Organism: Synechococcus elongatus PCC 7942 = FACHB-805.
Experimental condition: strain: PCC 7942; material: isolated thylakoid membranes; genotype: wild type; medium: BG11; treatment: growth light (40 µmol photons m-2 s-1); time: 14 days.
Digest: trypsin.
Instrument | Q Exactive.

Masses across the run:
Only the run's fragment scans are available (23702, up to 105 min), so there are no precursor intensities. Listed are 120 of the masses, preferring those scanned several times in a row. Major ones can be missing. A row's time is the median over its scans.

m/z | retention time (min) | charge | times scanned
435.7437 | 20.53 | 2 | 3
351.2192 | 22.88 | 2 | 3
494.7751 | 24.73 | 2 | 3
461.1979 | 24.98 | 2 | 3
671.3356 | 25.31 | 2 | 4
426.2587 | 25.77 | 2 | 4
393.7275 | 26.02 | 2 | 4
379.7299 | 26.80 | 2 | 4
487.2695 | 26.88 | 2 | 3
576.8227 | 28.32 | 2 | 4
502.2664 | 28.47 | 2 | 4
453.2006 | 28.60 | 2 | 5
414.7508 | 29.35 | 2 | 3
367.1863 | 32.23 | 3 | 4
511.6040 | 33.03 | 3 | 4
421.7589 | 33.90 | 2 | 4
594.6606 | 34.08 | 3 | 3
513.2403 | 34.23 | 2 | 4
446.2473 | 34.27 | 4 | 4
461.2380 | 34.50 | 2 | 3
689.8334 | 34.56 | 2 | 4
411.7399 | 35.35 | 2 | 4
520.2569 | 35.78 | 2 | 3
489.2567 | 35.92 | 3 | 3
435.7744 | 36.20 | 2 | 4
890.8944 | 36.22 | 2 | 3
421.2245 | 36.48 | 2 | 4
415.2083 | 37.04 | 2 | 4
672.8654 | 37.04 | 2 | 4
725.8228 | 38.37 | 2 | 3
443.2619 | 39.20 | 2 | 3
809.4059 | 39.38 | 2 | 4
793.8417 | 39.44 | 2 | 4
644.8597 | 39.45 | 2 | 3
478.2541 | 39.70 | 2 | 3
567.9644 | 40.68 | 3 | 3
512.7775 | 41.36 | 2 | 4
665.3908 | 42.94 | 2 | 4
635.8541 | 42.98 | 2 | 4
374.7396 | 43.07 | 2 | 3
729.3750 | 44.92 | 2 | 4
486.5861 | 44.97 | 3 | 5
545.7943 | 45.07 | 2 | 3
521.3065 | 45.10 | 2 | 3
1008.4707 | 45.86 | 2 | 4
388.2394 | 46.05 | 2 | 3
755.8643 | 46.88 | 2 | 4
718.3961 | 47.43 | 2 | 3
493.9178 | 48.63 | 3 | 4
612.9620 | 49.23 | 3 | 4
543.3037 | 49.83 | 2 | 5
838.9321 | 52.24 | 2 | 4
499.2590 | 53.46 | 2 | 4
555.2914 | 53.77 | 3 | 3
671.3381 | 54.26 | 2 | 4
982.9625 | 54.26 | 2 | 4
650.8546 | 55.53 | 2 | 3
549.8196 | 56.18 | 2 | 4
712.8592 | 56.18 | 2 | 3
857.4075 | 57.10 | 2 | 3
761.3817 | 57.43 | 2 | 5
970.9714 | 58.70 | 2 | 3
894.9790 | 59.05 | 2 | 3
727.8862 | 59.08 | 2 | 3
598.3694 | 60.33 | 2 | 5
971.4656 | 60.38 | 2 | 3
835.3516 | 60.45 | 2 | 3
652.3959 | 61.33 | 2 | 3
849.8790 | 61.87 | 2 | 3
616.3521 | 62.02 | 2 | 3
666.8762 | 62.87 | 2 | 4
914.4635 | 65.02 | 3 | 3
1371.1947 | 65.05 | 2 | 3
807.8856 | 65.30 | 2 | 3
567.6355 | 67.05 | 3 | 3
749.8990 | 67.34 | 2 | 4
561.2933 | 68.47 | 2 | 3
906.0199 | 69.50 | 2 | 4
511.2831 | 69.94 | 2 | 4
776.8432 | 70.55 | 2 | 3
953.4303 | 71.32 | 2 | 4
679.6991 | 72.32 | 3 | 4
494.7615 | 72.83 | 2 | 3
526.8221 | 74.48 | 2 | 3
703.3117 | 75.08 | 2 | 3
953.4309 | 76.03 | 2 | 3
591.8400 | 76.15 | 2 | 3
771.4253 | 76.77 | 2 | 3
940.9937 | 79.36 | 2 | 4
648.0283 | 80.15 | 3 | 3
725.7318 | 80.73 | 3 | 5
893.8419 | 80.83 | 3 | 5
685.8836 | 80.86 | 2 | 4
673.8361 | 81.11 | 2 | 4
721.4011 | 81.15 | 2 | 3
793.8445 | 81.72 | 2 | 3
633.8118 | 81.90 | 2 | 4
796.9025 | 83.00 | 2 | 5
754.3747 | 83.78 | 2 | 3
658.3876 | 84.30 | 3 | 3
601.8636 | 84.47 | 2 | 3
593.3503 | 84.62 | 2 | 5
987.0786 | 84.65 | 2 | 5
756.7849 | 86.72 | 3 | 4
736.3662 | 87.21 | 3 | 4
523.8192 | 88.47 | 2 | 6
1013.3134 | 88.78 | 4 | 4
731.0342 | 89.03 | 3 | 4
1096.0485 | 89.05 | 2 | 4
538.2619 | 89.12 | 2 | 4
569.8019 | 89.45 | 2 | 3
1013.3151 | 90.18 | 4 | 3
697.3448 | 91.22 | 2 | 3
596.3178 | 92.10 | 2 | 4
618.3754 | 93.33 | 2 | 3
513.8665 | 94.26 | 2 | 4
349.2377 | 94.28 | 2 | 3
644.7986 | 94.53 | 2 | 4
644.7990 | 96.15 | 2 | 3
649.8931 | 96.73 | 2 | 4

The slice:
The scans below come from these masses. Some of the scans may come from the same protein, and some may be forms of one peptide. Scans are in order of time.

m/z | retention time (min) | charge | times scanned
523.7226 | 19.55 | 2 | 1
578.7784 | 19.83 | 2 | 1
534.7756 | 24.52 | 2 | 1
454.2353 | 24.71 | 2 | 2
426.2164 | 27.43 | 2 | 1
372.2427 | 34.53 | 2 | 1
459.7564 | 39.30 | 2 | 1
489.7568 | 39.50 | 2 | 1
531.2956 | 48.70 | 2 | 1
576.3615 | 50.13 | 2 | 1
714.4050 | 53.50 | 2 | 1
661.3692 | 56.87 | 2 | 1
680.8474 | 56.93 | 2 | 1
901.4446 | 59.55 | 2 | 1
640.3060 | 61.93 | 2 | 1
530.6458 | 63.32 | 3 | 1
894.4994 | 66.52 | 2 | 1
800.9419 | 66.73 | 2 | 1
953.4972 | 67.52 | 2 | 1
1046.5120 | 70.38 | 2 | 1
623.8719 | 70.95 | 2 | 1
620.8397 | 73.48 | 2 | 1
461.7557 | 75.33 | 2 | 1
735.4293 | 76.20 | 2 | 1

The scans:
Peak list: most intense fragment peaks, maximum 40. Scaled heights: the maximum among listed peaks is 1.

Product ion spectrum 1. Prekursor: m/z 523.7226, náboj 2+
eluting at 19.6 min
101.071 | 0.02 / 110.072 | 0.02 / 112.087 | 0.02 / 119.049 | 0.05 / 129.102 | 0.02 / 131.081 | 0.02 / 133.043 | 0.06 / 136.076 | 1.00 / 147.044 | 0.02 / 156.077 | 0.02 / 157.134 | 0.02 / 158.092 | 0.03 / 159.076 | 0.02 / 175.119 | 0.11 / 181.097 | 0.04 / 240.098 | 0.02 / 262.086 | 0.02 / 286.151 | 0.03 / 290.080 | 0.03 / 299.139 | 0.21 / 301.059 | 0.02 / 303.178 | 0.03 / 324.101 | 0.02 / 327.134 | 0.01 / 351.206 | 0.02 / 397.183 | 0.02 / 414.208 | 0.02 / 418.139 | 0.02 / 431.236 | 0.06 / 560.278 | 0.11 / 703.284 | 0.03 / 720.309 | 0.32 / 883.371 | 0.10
Match: YYC[+57.0215]EQQR
How sure: near certain, 99%
Ions assigned: 101.071 Q immonium | 112.087 R-NH3 immonium | 133.043 C(cam) immonium | 136.076 Y immonium | 158.092 y1-NH3 | 175.119 y1 | 262.086 int C[+57.0215]E-CO | 286.151 y2-NH3 | 290.080 int C[+57.0215]E | 299.139 a2 | 303.178 y2 | 324.101 int YC[+57.0215] | 327.134 b2 | 414.208 y3-NH3 | 418.139 int C[+57.0215]EQ | 431.236 y3 | 560.278 y4 | 703.284 y5-NH3 | 720.309 y5 | 883.371 y6

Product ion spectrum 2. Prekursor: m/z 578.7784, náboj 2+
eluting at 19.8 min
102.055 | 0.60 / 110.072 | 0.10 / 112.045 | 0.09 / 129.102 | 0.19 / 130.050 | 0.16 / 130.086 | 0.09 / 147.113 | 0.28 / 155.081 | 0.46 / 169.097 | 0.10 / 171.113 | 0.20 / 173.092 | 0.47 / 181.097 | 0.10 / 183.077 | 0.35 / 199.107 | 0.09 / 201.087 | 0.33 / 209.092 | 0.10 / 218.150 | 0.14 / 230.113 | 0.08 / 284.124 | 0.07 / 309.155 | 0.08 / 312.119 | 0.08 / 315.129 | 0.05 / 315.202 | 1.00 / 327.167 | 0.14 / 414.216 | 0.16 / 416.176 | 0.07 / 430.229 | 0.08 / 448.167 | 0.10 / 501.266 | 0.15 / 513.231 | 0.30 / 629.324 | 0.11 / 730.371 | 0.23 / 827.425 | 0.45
Match: EAEPTQADPAK
How sure: near certain, 99%
Ions assigned: 102.055 a1 | 129.102 y1-H2O | 130.086 y1-NH3 | 147.113 y1 | 169.097 int PA | 171.113 int PT-CO | 173.092 a2 | 181.097 int PT-H2O | 183.077 b2-H2O | 199.107 int PT | 201.087 b2 | 218.150 y2 | 230.113 int TQ | 284.124 int ADP | 309.155 int PTQ-H2O | 312.119 b3-H2O | 315.129 int QAD | 315.202 y3 | 327.167 int PTQ | 414.216 y8++ | 416.176 int TQAD | 430.229 y4 | 501.266 y5 | 513.231 int PTQAD | 629.324 y6 | 730.371 y7 | 827.425 y8

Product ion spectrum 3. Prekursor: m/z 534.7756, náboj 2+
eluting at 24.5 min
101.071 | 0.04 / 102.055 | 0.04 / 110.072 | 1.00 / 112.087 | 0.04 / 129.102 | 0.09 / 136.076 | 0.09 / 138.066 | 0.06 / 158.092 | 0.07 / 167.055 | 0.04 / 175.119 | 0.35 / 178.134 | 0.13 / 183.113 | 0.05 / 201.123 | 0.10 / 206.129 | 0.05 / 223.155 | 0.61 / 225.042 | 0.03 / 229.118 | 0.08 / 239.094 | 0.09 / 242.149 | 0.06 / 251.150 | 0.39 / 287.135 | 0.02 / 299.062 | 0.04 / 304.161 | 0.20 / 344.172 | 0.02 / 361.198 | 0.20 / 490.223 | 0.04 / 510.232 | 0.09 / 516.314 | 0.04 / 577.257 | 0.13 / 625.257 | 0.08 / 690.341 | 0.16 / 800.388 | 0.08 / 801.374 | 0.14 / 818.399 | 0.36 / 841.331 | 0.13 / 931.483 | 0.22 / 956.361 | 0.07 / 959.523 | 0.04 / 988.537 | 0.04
Match: HLQLSGEER
How sure: near certain, 99%
Ions assigned: 101.071 Q immonium | 102.055 E immonium | 110.072 H immonium | 112.087 R-NH3 immonium | 158.092 y1-NH3 | 175.119 y1 | 183.113 int LS-H2O | 201.123 int LS | 223.155 a2 | 242.149 int LQ | 251.150 b2 | 287.135 y2-NH3 | 304.161 y2 | 361.198 b3-H2O | 490.223 y4 | 577.257 y5 | 690.341 y6 | 800.388 y7-H2O | 801.374 y7-NH3 | 818.399 y7 | 931.483 y8

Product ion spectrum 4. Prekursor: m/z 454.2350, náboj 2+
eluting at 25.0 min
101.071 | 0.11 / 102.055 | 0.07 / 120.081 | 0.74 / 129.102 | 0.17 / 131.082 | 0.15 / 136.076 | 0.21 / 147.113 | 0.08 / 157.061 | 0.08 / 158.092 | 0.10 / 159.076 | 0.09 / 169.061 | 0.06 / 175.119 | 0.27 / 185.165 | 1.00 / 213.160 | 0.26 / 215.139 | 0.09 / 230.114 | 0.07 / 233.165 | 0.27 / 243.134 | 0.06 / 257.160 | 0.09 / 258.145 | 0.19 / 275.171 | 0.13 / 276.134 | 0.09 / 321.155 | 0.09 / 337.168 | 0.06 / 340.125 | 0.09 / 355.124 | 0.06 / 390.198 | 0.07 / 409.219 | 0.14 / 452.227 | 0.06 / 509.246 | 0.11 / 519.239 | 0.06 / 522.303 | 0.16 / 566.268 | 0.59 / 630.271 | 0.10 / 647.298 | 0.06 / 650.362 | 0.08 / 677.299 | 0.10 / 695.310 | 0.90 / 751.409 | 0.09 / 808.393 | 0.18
Match: VLEGGGGYR
How sure: near certain, 99%
Ions assigned: 102.055 E immonium | 136.076 Y immonium | 158.092 y1-NH3 | 175.119 y1 | 185.165 a2 | 213.160 b2 | 215.139 int LE-CO | 243.134 int LE | 321.155 y2-NH3 | 452.227 y4 | 509.246 y5 | 566.268 y6 | 677.299 y7-H2O | 695.310 y7 | 808.393 y8

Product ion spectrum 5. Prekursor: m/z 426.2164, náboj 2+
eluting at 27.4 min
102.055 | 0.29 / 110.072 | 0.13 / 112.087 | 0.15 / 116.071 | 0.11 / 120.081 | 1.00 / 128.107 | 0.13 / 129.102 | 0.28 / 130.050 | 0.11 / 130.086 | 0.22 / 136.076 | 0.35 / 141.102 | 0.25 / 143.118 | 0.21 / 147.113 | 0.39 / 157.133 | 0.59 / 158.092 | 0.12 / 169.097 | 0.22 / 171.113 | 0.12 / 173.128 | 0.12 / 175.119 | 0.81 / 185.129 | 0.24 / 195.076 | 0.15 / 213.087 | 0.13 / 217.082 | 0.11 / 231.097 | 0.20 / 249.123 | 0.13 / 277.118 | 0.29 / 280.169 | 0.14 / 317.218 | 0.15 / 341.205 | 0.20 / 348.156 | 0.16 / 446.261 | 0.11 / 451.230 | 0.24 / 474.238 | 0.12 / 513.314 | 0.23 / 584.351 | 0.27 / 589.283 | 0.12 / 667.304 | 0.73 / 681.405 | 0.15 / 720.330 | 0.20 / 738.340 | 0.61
Match: IASEFER
How sure: very likely, 95%
Ions assigned: 102.055 E immonium | 112.087 R-NH3 immonium | 120.081 F immonium | 157.133 a2 | 158.092 y1-NH3 | 175.119 y1 | 185.129 b2 | 217.082 int SE | 249.123 int EF-CO | 277.118 int EF | 451.230 y3 | 667.304 y5 | 720.330 y6-H2O | 738.340 y6

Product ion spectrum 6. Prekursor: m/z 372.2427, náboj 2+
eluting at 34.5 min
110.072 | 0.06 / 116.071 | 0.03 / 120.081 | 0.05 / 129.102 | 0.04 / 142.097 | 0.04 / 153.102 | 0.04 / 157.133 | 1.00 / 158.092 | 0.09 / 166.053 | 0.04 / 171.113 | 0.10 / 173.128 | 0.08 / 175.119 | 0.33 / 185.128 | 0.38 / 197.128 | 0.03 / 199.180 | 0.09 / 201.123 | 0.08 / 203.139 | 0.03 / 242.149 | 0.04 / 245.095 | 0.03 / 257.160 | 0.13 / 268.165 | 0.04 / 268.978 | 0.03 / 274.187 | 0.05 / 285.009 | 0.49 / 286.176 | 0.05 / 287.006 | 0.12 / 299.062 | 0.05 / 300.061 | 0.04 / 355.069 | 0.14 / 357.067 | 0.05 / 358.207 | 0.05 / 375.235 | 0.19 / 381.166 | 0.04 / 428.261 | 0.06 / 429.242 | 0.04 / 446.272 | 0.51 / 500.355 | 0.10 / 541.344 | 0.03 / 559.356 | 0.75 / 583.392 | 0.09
Match: ALLATVR
How sure: near certain, 99%
Ions assigned: 157.133 a2 | 158.092 y1-NH3 | 173.128 int TV-CO | 175.119 y1 | 185.128 b2 | 201.123 int TV | 257.160 y2-NH3 | 268.165 int LAT-H2O | 274.187 y2 | 286.176 int LAT | 358.207 y3-NH3 | 375.235 y3 | 428.261 y4-H2O | 429.242 y4-NH3 | 446.272 y4 | 541.344 y5-H2O | 559.356 y5

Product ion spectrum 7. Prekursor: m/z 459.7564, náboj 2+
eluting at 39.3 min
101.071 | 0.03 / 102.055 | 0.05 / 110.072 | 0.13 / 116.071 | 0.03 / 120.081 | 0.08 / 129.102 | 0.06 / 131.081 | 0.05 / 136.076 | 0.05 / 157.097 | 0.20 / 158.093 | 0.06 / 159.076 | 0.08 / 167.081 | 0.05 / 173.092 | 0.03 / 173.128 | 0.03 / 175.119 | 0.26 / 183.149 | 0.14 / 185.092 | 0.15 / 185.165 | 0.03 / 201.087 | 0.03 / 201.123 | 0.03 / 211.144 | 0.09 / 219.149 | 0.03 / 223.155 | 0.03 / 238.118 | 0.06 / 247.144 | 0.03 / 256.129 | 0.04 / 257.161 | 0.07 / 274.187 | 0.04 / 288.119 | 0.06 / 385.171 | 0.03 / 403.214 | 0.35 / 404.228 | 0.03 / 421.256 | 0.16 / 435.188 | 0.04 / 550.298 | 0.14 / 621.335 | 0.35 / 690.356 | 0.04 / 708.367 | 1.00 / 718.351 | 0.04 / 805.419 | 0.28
Match: LPSAEFVR
How sure: near certain, 99%
Ions assigned: 102.055 E immonium | 120.081 F immonium | 131.081 int SA-CO | 157.097 int PS-CO | 158.093 y1-NH3 | 159.076 int SA | 167.081 int PS-H2O | 173.092 int AE-CO | 175.119 y1 | 183.149 a2 | 185.092 int PS | 201.087 int AE | 211.144 b2 | 219.149 int FV-CO | 238.118 int PSA-H2O | 247.144 int FV | 256.129 int PSA | 257.161 y2-NH3 | 274.187 y2 | 288.119 int SAE | 385.171 int PSAE | 403.214 y7++ | 404.228 y3-NH3 | 421.256 y3 | 435.188 int SAEF | 550.298 y4 | 621.335 y5 | 690.356 y6-H2O | 708.367 y6 | 805.419 y7

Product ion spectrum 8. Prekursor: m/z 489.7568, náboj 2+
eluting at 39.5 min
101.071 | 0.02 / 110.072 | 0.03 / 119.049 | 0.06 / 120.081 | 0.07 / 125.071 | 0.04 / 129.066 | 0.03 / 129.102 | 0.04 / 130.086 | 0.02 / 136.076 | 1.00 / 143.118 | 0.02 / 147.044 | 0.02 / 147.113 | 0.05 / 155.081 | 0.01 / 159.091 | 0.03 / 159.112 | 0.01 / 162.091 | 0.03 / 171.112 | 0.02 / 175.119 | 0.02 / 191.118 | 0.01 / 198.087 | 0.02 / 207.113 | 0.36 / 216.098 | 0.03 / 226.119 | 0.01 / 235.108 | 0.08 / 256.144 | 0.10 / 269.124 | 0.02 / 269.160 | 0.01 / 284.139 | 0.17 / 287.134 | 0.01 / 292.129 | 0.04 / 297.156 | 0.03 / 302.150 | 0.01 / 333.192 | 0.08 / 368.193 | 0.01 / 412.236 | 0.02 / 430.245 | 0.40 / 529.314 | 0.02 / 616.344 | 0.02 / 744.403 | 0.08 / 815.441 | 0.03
Match: YAGASVPWK
How sure: near certain, 99%
Ions assigned: 101.071 int AG-CO | 129.066 int AG | 129.102 y1-H2O | 130.086 y1-NH3 | 136.076 Y immonium | 147.113 y1 | 159.091 W immonium | 198.087 int GAS-H2O | 207.113 a2 | 216.098 int GAS | 235.108 b2 | 256.144 int PW-CO | 284.139 int PW | 287.134 int AGAS | 292.129 b3 | 333.192 y2 | 412.236 y3-H2O | 430.245 y3 | 529.314 y4 | 616.344 y5 | 744.403 y7 | 815.441 y8

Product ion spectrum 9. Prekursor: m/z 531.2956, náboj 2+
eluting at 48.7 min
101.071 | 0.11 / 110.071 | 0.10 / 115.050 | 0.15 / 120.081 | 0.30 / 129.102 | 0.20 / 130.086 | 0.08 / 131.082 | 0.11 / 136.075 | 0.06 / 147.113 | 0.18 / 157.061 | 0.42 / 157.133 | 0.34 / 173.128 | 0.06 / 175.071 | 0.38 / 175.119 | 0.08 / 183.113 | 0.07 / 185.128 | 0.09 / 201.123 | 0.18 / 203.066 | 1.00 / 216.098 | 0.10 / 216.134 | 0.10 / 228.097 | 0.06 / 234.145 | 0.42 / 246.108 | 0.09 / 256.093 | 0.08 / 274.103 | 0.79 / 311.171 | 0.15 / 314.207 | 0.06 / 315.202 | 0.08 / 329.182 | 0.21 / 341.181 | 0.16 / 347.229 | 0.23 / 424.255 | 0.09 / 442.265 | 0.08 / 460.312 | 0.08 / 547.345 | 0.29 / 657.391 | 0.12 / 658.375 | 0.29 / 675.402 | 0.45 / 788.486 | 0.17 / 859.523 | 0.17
Match: SDAIQSLLSK
How sure: near certain, 99%
Ions assigned: 101.071 Q immonium | 129.102 y1-H2O | 130.086 y1-NH3 | 147.113 y1 | 157.133 int AI-CO | 173.128 int SL-CO | 175.071 a2 | 183.113 int SL-H2O | 185.128 int AI | 201.123 int SL | 203.066 b2 | 216.098 int QS | 216.134 y2-H2O | 234.145 y2 | 246.108 a3 | 256.093 b3-H2O | 274.103 b3 | 311.171 int IQS-H2O | 314.207 int SLL | 329.182 int IQS | 347.229 y3 | 442.265 int IQSL | 460.312 y4 | 547.345 y5 | 657.391 y6-H2O | 658.375 y6-NH3 | 675.402 y6 | 788.486 y7 | 859.523 y8

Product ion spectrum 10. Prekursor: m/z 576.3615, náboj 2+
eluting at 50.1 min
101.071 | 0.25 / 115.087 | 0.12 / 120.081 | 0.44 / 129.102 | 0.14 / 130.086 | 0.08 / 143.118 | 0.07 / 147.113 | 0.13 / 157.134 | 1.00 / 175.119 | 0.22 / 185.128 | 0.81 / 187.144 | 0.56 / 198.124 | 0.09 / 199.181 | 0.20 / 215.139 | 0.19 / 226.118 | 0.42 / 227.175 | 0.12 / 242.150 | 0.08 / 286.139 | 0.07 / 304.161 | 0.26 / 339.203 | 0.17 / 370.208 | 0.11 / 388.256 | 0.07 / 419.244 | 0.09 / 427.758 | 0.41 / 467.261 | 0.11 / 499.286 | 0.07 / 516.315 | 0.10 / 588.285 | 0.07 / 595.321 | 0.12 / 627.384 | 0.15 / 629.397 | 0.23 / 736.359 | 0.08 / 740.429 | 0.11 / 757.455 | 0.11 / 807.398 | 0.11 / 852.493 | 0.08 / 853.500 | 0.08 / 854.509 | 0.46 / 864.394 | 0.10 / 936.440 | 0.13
Match: AILPQIQQLK
How sure: near certain, 99%
Ions assigned: 101.071 Q immonium | 129.102 y1-H2O | 130.086 y1-NH3 | 147.113 y1 | 157.134 a2 | 185.128 b2 | 198.124 int PQ-CO | 199.181 int IL-CO | 226.118 int PQ | 227.175 int IL | 242.150 int QI | 339.203 int LPQ | 370.208 int QIQ | 388.256 y3 | 419.244 y7-NH3++ | 427.758 y7++ | 467.261 int PQIQ | 499.286 y4-NH3 | 516.315 y4 | 595.321 int PQIQQ | 629.397 y5 | 740.429 y6-NH3 | 757.455 y6 | 854.509 y7

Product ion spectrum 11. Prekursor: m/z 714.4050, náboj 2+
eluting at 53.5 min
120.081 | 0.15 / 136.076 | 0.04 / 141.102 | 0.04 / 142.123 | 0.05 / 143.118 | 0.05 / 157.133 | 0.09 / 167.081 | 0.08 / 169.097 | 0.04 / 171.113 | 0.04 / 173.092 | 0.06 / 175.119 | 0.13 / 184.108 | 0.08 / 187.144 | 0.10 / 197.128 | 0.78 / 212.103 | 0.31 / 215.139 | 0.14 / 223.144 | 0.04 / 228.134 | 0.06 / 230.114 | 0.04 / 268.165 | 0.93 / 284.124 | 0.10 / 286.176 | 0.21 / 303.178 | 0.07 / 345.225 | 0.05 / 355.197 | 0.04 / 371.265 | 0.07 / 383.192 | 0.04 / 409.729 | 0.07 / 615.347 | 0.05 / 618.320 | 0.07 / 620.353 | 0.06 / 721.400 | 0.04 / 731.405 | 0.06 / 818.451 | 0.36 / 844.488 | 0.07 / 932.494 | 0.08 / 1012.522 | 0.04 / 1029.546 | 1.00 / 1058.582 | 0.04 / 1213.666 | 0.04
Match: LTALPNPTFQGLR
How sure: near certain, 99%
Ions assigned: 120.081 F immonium | 143.118 int GL-CO | 171.113 int GL | 173.092 int TA | 175.119 y1 | 184.108 int PN-CO | 187.144 a2 | 197.128 b2-H2O | 212.103 int PN | 215.139 b2 | 268.165 b3-H2O | 286.176 b3 | 345.225 y3 | 409.729 y7++ | 620.353 y5 | 721.400 y6 | 818.451 y7 | 932.494 y8 | 1012.522 y9-NH3 | 1029.546 y9 | 1213.666 y11

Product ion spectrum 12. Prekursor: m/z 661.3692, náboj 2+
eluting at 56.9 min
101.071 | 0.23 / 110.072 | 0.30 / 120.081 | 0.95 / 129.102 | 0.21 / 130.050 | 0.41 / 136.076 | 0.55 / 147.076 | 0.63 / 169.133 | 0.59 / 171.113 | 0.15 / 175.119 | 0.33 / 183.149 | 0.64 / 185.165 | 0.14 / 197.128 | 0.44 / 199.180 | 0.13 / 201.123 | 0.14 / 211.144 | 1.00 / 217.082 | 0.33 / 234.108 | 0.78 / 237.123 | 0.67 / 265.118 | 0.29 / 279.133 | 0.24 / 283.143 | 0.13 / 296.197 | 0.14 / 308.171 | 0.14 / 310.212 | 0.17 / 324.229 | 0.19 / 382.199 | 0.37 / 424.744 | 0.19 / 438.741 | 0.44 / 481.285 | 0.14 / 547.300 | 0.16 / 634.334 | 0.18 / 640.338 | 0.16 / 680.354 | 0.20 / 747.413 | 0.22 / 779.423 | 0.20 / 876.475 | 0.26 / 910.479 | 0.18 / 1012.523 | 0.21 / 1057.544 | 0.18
Match: LPVVC[+57.0215]LHGLVSQ
How sure: near certain, 99%
Ions assigned: 101.071 Q immonium | 110.072 H immonium | 130.050 y1-NH3 | 147.076 y1 | 169.133 int PV-CO | 171.113 int GL | 183.149 a2 | 197.128 int PV | 211.144 b2 | 217.082 y2-NH3 | 234.108 y2 | 296.197 int PVV | 308.171 int LHG | 310.212 b3 | 438.741 b8++ | 547.300 y10-H2O++ | 640.338 y6 | 876.475 b8 | 1012.523 y9

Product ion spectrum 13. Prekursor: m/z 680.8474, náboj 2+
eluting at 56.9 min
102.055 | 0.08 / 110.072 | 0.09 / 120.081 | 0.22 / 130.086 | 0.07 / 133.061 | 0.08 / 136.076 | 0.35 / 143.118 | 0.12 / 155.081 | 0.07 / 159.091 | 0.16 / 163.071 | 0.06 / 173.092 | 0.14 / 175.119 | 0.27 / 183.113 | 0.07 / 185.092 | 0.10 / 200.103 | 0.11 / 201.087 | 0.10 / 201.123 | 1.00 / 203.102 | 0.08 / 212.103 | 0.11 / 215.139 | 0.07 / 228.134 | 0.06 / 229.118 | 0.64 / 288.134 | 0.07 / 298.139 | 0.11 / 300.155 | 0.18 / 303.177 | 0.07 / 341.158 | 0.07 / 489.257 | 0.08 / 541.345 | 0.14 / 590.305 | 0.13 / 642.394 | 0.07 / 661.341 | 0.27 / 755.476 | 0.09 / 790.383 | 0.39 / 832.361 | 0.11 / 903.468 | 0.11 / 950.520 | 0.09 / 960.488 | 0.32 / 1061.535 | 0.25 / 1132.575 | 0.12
Match: DLATGIEATWQR
How sure: near certain, 99%
Ions assigned: 102.055 E immonium | 155.081 int AT-H2O | 159.091 W immonium | 173.092 int AT | 175.119 y1 | 201.087 int EA | 201.123 a2 | 229.118 b2 | 288.134 int TW | 300.155 b3 | 303.177 y2 | 489.257 y3 | 590.305 y4 | 661.341 y5 | 790.383 y6 | 903.468 y7 | 960.488 y8 | 1061.535 y9 | 1132.575 y10

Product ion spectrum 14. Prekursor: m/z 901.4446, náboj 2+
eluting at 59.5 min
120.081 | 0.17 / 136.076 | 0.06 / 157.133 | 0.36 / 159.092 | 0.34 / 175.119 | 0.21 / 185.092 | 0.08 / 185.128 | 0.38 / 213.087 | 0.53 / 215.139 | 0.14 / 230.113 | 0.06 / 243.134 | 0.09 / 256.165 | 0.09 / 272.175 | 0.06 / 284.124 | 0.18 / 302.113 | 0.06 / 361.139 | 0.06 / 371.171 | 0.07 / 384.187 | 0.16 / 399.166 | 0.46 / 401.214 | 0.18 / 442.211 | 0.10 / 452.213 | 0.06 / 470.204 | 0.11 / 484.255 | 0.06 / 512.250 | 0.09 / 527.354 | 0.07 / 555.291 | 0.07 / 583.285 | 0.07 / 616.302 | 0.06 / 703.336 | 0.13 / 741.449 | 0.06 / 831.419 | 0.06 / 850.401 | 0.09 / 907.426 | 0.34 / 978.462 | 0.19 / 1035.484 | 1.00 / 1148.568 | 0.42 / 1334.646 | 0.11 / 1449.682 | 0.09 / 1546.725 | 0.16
Match: AIAPDWIGAGFSSQPER
How sure: near certain, 99%
Ions assigned: 120.081 F immonium | 157.133 a2 | 159.092 W immonium | 175.119 y1 | 185.092 int PD-CO | 185.128 b2 | 213.087 int PD | 256.165 b3 | 284.124 int APD | 302.113 int DW | 384.187 y3-NH3 | 399.166 int PDW | 401.214 y3 | 470.204 int APDW | 512.250 y4-NH3 | 616.302 y5 | 703.336 y6 | 850.401 y7 | 907.426 y8 | 978.462 y9 | 1035.484 y10 | 1148.568 y11 | 1334.646 y12 | 1449.682 y13 | 1546.725 y14

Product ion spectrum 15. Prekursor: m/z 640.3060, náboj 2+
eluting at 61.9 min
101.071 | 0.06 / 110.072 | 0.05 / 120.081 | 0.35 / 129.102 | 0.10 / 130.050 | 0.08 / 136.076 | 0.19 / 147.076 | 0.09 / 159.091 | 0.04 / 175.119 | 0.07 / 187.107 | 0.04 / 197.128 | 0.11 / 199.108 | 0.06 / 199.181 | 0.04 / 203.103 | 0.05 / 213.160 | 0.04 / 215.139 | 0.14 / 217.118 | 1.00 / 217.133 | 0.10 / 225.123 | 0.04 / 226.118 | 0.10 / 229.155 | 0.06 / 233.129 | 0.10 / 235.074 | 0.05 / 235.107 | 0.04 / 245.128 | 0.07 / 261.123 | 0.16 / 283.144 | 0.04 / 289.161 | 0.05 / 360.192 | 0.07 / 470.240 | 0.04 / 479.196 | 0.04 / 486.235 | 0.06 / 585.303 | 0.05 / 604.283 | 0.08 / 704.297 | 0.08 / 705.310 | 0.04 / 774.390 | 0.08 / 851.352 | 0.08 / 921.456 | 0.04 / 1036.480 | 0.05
Match: EIDFGIWENR via the M+1 peak
How sure: very likely, 85%
Ions assigned: 120.081 F immonium | 159.091 W immonium | 175.119 y1 | 215.139 a2 | 225.123 b2-H2O | 289.161 y2 | 486.235 int GIWE | 604.283 y4 | 774.390 y6 | 921.456 y7 | 1036.480 y8

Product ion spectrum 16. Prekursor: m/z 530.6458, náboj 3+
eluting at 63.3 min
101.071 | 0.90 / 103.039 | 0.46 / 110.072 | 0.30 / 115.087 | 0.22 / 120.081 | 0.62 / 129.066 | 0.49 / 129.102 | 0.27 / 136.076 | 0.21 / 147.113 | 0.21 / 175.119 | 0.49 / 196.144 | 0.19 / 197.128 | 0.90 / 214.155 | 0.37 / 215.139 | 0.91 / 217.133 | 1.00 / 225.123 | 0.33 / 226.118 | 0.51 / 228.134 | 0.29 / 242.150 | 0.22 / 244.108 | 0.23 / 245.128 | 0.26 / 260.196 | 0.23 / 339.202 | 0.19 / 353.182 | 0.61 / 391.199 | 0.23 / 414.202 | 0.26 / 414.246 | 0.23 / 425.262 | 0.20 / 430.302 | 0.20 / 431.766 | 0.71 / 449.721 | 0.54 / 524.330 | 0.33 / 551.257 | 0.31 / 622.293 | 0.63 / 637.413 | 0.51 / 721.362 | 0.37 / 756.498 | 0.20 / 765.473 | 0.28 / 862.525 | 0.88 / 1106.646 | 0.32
Match: EIQIPFPQLVLHR
How sure: near certain, 99%
Ions assigned: 101.071 Q immonium | 110.072 H immonium | 120.081 F immonium | 175.119 y1 | 215.139 a2 | 225.123 b2-H2O | 339.202 int QIP | 353.182 b3-H2O | 425.262 y3 | 431.766 y7++ | 524.330 y4 | 637.413 y5 | 765.473 y6 | 862.525 y7 | 1106.646 y9

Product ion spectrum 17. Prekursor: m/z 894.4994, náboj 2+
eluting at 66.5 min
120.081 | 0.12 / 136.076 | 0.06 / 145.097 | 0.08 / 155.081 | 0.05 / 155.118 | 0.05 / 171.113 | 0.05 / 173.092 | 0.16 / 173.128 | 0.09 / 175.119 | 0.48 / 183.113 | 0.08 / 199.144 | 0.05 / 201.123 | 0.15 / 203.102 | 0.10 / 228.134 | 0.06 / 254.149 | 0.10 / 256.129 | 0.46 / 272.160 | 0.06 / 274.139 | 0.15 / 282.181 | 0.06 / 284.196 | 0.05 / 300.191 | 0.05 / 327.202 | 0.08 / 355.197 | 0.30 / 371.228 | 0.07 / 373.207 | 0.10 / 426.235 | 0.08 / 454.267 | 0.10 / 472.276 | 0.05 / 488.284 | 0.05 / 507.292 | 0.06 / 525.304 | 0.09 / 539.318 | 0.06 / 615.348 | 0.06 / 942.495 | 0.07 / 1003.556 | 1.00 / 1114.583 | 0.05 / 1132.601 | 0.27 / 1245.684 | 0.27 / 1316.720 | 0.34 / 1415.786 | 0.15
Match: TATVVALEPGTLFVVDR
How sure: near certain, 99%
Ions assigned: 120.081 F immonium | 145.097 a2 | 155.081 b2-H2O | 171.113 int VA | 173.092 b2 | 173.128 int TV-CO | 175.119 y1 | 183.113 int TV-H2O | 199.144 int VV | 201.123 int TV | 254.149 int ATV-H2O | 256.129 b3-H2O | 272.160 int ATV | 274.139 b3 | 282.181 int TVV-H2O | 284.196 int VAL | 300.191 int TVV | 355.197 b4-H2O | 371.228 int ATVV | 373.207 b4 | 454.267 b5-H2O | 472.276 b5 | 488.284 y4 | 525.304 b6-H2O | 615.348 int PGTLFV | 1003.556 y9 | 1114.583 y10-H2O | 1132.601 y10 | 1245.684 y11 | 1316.720 y12 | 1415.786 y13

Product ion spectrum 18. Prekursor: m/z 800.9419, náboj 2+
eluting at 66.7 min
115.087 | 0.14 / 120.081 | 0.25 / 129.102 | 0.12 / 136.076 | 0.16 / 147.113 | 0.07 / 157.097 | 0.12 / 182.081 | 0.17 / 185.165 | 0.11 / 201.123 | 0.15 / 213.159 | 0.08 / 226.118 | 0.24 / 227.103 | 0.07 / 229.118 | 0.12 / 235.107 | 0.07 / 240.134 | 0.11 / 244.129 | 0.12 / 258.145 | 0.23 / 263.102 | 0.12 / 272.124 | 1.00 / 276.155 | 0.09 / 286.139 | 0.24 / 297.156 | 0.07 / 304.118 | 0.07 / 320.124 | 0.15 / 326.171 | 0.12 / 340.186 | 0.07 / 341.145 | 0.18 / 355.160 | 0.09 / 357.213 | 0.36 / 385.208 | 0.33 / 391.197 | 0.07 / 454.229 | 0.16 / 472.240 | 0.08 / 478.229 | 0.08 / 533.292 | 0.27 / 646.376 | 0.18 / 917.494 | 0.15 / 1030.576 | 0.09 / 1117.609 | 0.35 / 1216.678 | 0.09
Match: VGDLVSLDGVLGTVEK
How sure: near certain, 99%
Ions assigned: 129.102 a2 | 147.113 y1 | 157.097 b2 | 185.165 int LV-CO | 201.123 int SL | 213.159 int LV | 229.118 int DL | 244.129 a3 | 258.145 y2-H2O | 272.124 b3 | 276.155 y2 | 286.139 int GDL | 357.213 y3-H2O | 385.208 b4 | 533.292 y5 | 646.376 y6 | 917.494 y9 | 1030.576 y10 | 1117.609 y11 | 1216.678 y12

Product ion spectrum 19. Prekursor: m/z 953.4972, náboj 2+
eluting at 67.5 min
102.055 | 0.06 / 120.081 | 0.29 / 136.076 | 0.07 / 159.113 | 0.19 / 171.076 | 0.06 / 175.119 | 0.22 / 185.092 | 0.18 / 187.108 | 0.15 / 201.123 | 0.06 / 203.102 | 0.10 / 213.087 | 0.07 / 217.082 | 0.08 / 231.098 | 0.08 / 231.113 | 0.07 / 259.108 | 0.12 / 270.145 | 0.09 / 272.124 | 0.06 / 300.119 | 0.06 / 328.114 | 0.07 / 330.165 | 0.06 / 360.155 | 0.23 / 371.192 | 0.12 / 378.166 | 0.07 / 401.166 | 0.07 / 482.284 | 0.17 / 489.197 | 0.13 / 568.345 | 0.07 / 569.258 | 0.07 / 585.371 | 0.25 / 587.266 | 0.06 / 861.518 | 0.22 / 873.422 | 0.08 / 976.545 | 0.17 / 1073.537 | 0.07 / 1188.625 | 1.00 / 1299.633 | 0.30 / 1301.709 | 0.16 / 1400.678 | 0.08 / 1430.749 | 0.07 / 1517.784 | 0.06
Match: SVTTSELPDDYLPSLLR
How sure: near certain, 99%
Ions assigned: 102.055 E immonium | 136.076 Y immonium | 159.113 a2 | 175.119 y1 | 185.092 int PS | 187.108 b2 | 201.123 int VT | 203.102 int TT | 213.087 int PD | 217.082 int SE | 270.145 b3-H2O | 328.114 int PDD | 330.165 int SEL | 371.192 b4-H2O | 568.345 y5-NH3 | 585.371 y5 | 587.266 b6-H2O | 861.518 y7 | 976.545 y8 | 1188.625 y10 | 1301.709 y11 | 1430.749 y12 | 1517.784 y13

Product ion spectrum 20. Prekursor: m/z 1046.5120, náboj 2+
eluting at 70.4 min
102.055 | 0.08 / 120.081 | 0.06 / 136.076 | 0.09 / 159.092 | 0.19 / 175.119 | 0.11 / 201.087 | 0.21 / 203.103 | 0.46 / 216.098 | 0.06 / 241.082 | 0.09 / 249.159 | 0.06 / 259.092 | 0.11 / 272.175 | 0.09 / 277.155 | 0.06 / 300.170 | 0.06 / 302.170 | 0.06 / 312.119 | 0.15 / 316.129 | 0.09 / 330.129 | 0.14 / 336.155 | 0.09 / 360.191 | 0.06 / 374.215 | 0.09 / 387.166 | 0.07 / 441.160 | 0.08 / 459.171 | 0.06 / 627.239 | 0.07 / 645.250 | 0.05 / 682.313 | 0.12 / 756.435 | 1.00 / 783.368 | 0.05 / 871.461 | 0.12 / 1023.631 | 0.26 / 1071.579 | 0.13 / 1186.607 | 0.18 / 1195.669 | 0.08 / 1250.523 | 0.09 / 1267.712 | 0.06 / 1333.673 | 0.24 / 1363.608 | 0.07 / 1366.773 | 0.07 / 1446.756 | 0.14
Match: EEAEWLFDTVDPATIQAR via the M+1 peak
How sure: near certain, 99%
Ions assigned: 102.055 a1 | 120.081 F immonium | 159.092 W immonium | 175.119 y1 | 201.087 int EA | 241.082 b2-H2O | 259.092 b2 | 272.175 int WL-CO | 300.170 int WL | 312.119 b3-H2O | 316.129 int EW | 330.129 b3 | 374.215 y3 | 387.166 int AEW | 441.160 b4-H2O | 459.171 b4 | 627.239 b5-H2O | 645.250 b5 | 756.435 y7 | 871.461 y8 | 1071.579 y10 | 1186.607 y11 | 1333.673 y12 | 1446.756 y13

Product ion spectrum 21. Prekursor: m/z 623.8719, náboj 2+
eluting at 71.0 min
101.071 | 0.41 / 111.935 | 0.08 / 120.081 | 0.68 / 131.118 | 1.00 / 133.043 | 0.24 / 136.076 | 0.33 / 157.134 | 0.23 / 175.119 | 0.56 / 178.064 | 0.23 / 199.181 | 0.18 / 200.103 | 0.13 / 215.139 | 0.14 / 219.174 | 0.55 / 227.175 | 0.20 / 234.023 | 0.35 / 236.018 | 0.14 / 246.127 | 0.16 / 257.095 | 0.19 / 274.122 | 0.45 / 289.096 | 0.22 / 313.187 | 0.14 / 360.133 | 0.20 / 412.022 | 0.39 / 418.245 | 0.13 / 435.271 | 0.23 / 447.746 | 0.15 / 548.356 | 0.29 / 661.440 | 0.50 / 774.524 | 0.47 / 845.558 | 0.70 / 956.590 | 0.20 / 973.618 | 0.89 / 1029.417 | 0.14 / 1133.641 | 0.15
Match: LC[+57.0215]QALLLFLR
How sure: near certain, 99%
Ions assigned: 101.071 Q immonium | 120.081 F immonium | 133.043 C(cam) immonium | 175.119 y1 | 199.181 int LL-CO | 200.103 int QA | 227.175 int LL | 246.127 a2 | 274.122 b2 | 289.096 int C[+57.0215]Q | 313.187 int QAL | 360.133 int C[+57.0215]QA | 418.245 y3-NH3 | 435.271 y3 | 548.356 y4 | 661.440 y5 | 774.524 y6 | 845.558 y7 | 956.590 y8-NH3 | 973.618 y8 | 1133.641 y9

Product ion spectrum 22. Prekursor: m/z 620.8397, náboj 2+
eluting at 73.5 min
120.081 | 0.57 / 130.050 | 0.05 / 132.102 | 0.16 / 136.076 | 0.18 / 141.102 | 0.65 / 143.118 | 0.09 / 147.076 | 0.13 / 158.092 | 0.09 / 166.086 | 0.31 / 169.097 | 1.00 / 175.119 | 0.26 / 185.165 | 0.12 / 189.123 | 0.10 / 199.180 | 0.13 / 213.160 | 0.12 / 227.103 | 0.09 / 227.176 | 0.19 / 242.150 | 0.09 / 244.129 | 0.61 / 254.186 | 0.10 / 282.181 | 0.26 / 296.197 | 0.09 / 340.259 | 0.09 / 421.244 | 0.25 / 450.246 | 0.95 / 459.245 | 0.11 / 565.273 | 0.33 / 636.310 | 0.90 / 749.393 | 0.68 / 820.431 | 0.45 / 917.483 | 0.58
Match: [-17.0265]-QVLPAIADAGFR
How sure: near certain, 99%
Ions assigned: 120.081 F immonium | 141.102 int PA-CO | 158.092 y1-NH3 | 169.097 int PA | 175.119 y1 | 185.165 int VL-CO | 213.160 int VL | 282.181 int LPA | 296.197 a3 | 421.244 b4 | 450.246 y4 | 459.245 y9++ | 565.273 y5 | 636.310 y6 | 749.393 y7 | 820.431 y8 | 917.483 y9

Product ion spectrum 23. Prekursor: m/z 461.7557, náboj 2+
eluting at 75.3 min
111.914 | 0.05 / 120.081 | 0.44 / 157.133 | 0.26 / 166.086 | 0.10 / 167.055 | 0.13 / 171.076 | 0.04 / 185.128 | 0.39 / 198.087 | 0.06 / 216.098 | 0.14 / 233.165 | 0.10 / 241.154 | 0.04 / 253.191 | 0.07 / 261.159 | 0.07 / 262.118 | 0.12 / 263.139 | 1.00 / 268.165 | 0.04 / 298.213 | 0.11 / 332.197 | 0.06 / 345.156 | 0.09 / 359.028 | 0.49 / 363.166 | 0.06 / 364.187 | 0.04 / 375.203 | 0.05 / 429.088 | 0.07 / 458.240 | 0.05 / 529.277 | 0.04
Match: IALFNTPF
How sure: very likely, 95%
Ions assigned: 120.081 F immonium | 157.133 a2 | 166.086 y1 | 185.128 b2 | 198.087 int NT-H2O | 216.098 int NT | 233.165 int LF-CO | 261.159 int LF | 262.118 int FN | 263.139 y2 | 298.213 b3 | 332.197 int ALF | 345.156 int FNT-H2O | 363.166 int FNT | 364.187 y3 | 375.203 int LFN

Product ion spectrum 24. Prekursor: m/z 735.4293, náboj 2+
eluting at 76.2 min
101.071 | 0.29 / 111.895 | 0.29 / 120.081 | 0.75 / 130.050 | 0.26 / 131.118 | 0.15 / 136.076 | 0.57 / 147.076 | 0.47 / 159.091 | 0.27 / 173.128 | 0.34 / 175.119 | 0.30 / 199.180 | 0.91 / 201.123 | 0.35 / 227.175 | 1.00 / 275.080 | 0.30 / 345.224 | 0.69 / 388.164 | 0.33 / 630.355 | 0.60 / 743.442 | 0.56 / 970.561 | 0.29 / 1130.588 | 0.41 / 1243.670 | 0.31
Match: ILLC[+57.0215]NLLGIDLGR
How sure: near certain, 99%
Ions assigned: 175.119 y1 | 199.180 a2 | 227.175 b2 | 275.080 int C[+57.0215]N | 345.224 y3 | 388.164 int LC[+57.0215]N | 630.355 y6 | 743.442 y7 | 970.561 y9 | 1130.588 y10 | 1243.670 y11

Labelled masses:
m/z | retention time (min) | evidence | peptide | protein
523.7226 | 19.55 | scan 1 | YYC[+57.0215]EQQR | pcyA
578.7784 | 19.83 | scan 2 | EAEPTQADPAK | Haloalkane dehalogenase (Q31PT8)
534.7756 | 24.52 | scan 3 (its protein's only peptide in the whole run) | HLQLSGEER | Acyltransferase (Q31MY0) (rests on one peptide)
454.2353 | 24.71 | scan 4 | VLEGGGGYR | Haloalkane dehalogenase (Q31PT8)
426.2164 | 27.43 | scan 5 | IASEFER | Cyclic nucleotide-binding (Q31QH3)
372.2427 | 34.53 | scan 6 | ALLATVR | Haloalkane dehalogenase (Q31PT8)
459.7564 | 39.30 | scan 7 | LPSAEFVR | Haloalkane dehalogenase (Q31PT8)
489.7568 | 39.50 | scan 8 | YAGASVPWK | Haloalkane dehalogenase (Q31PT8)
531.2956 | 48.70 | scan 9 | SDAIQSLLSK | Fructokinase (Q31S21)
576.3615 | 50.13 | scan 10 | AILPQIQQLK | Fructokinase (Q31S21)
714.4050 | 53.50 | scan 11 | LTALPNPTFQGLR | pcyA
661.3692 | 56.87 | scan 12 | LPVVC[+57.0215]LHGLVSQ | Haloalkane dehalogenase (Q31PT8)
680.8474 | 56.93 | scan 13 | DLATGIEATWQR | pcyA
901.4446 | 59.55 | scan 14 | AIAPDWIGAGFSSQPER | Haloalkane dehalogenase (Q31PT8)
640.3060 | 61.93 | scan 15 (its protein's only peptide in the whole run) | EIDFGIWENR via the M+1 peak | Phosphoglycerate mutase (Q31LG1) (rests on one peptide)
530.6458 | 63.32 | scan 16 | EIQIPFPQLVLHR | Cyclic nucleotide-binding (Q31QH3)
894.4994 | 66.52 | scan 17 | TATVVALEPGTLFVVDR | Cyclic nucleotide-binding (Q31QH3)
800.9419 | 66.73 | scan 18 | VGDLVSLDGVLGTVEK | Cyclic nucleotide-binding (Q31QH3)
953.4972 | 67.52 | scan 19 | SVTTSELPDDYLPSLLR | Cyclic nucleotide-binding (Q31QH3)
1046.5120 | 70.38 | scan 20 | EEAEWLFDTVDPATIQAR via the M+1 peak | Fructokinase (Q31S21)
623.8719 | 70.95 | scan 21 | LC[+57.0215]QALLLFLR | Haloalkane dehalogenase (Q31PT8)
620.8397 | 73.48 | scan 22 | [-17.0265]-QVLPAIADAGFR | Haloalkane dehalogenase (Q31PT8)
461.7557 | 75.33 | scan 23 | IALFNTPF | Haloalkane dehalogenase (Q31PT8)
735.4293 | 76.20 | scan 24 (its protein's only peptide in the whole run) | ILLC[+57.0215]NLLGIDLGR | Phosphoglycerate mutase (Q31LG1) (rests on one peptide)

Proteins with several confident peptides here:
- Scans 1, 11 and 13: 3 peptides of Phycocyanobilin:ferredoxin oxidoreductase (pcyA, Q8KPS9). These scans cover residues 19-30, 135-147 and 210-216 of its 248 residues.
- Scans 2, 4, 6, 7, 8, 12, 14, 21, 22 and 23: 10 peptides of Haloalkane dehalogenase (Synpcc7942_0901, Q31PT8). These scans cover residues 33-55, 61-89, 141-157, 180-188, 210-216, 261-268 and 284-293 of its 298 residues.
- Scans 5, 16, 17, 18 and 19: 5 peptides of Cyclic nucleotide-binding (Synpcc7942_0664, Q31QH3). These scans cover residues 130-145, 257-263, 265-277, 280-296 and 377-393 of its 449 residues.
- Scans 9, 10 and 20: 3 peptides of Fructokinase (Synpcc7942_0116, Q31S21). These scans cover residues 192-201, 205-222 and 314-323 of its 324 residues.
- Scans 15 and 24: 2 peptides of Phosphoglycerate mutase (Synpcc7942_2078, Q31LG1). These scans cover residues 83-92 and 157-169 of its 212 residues.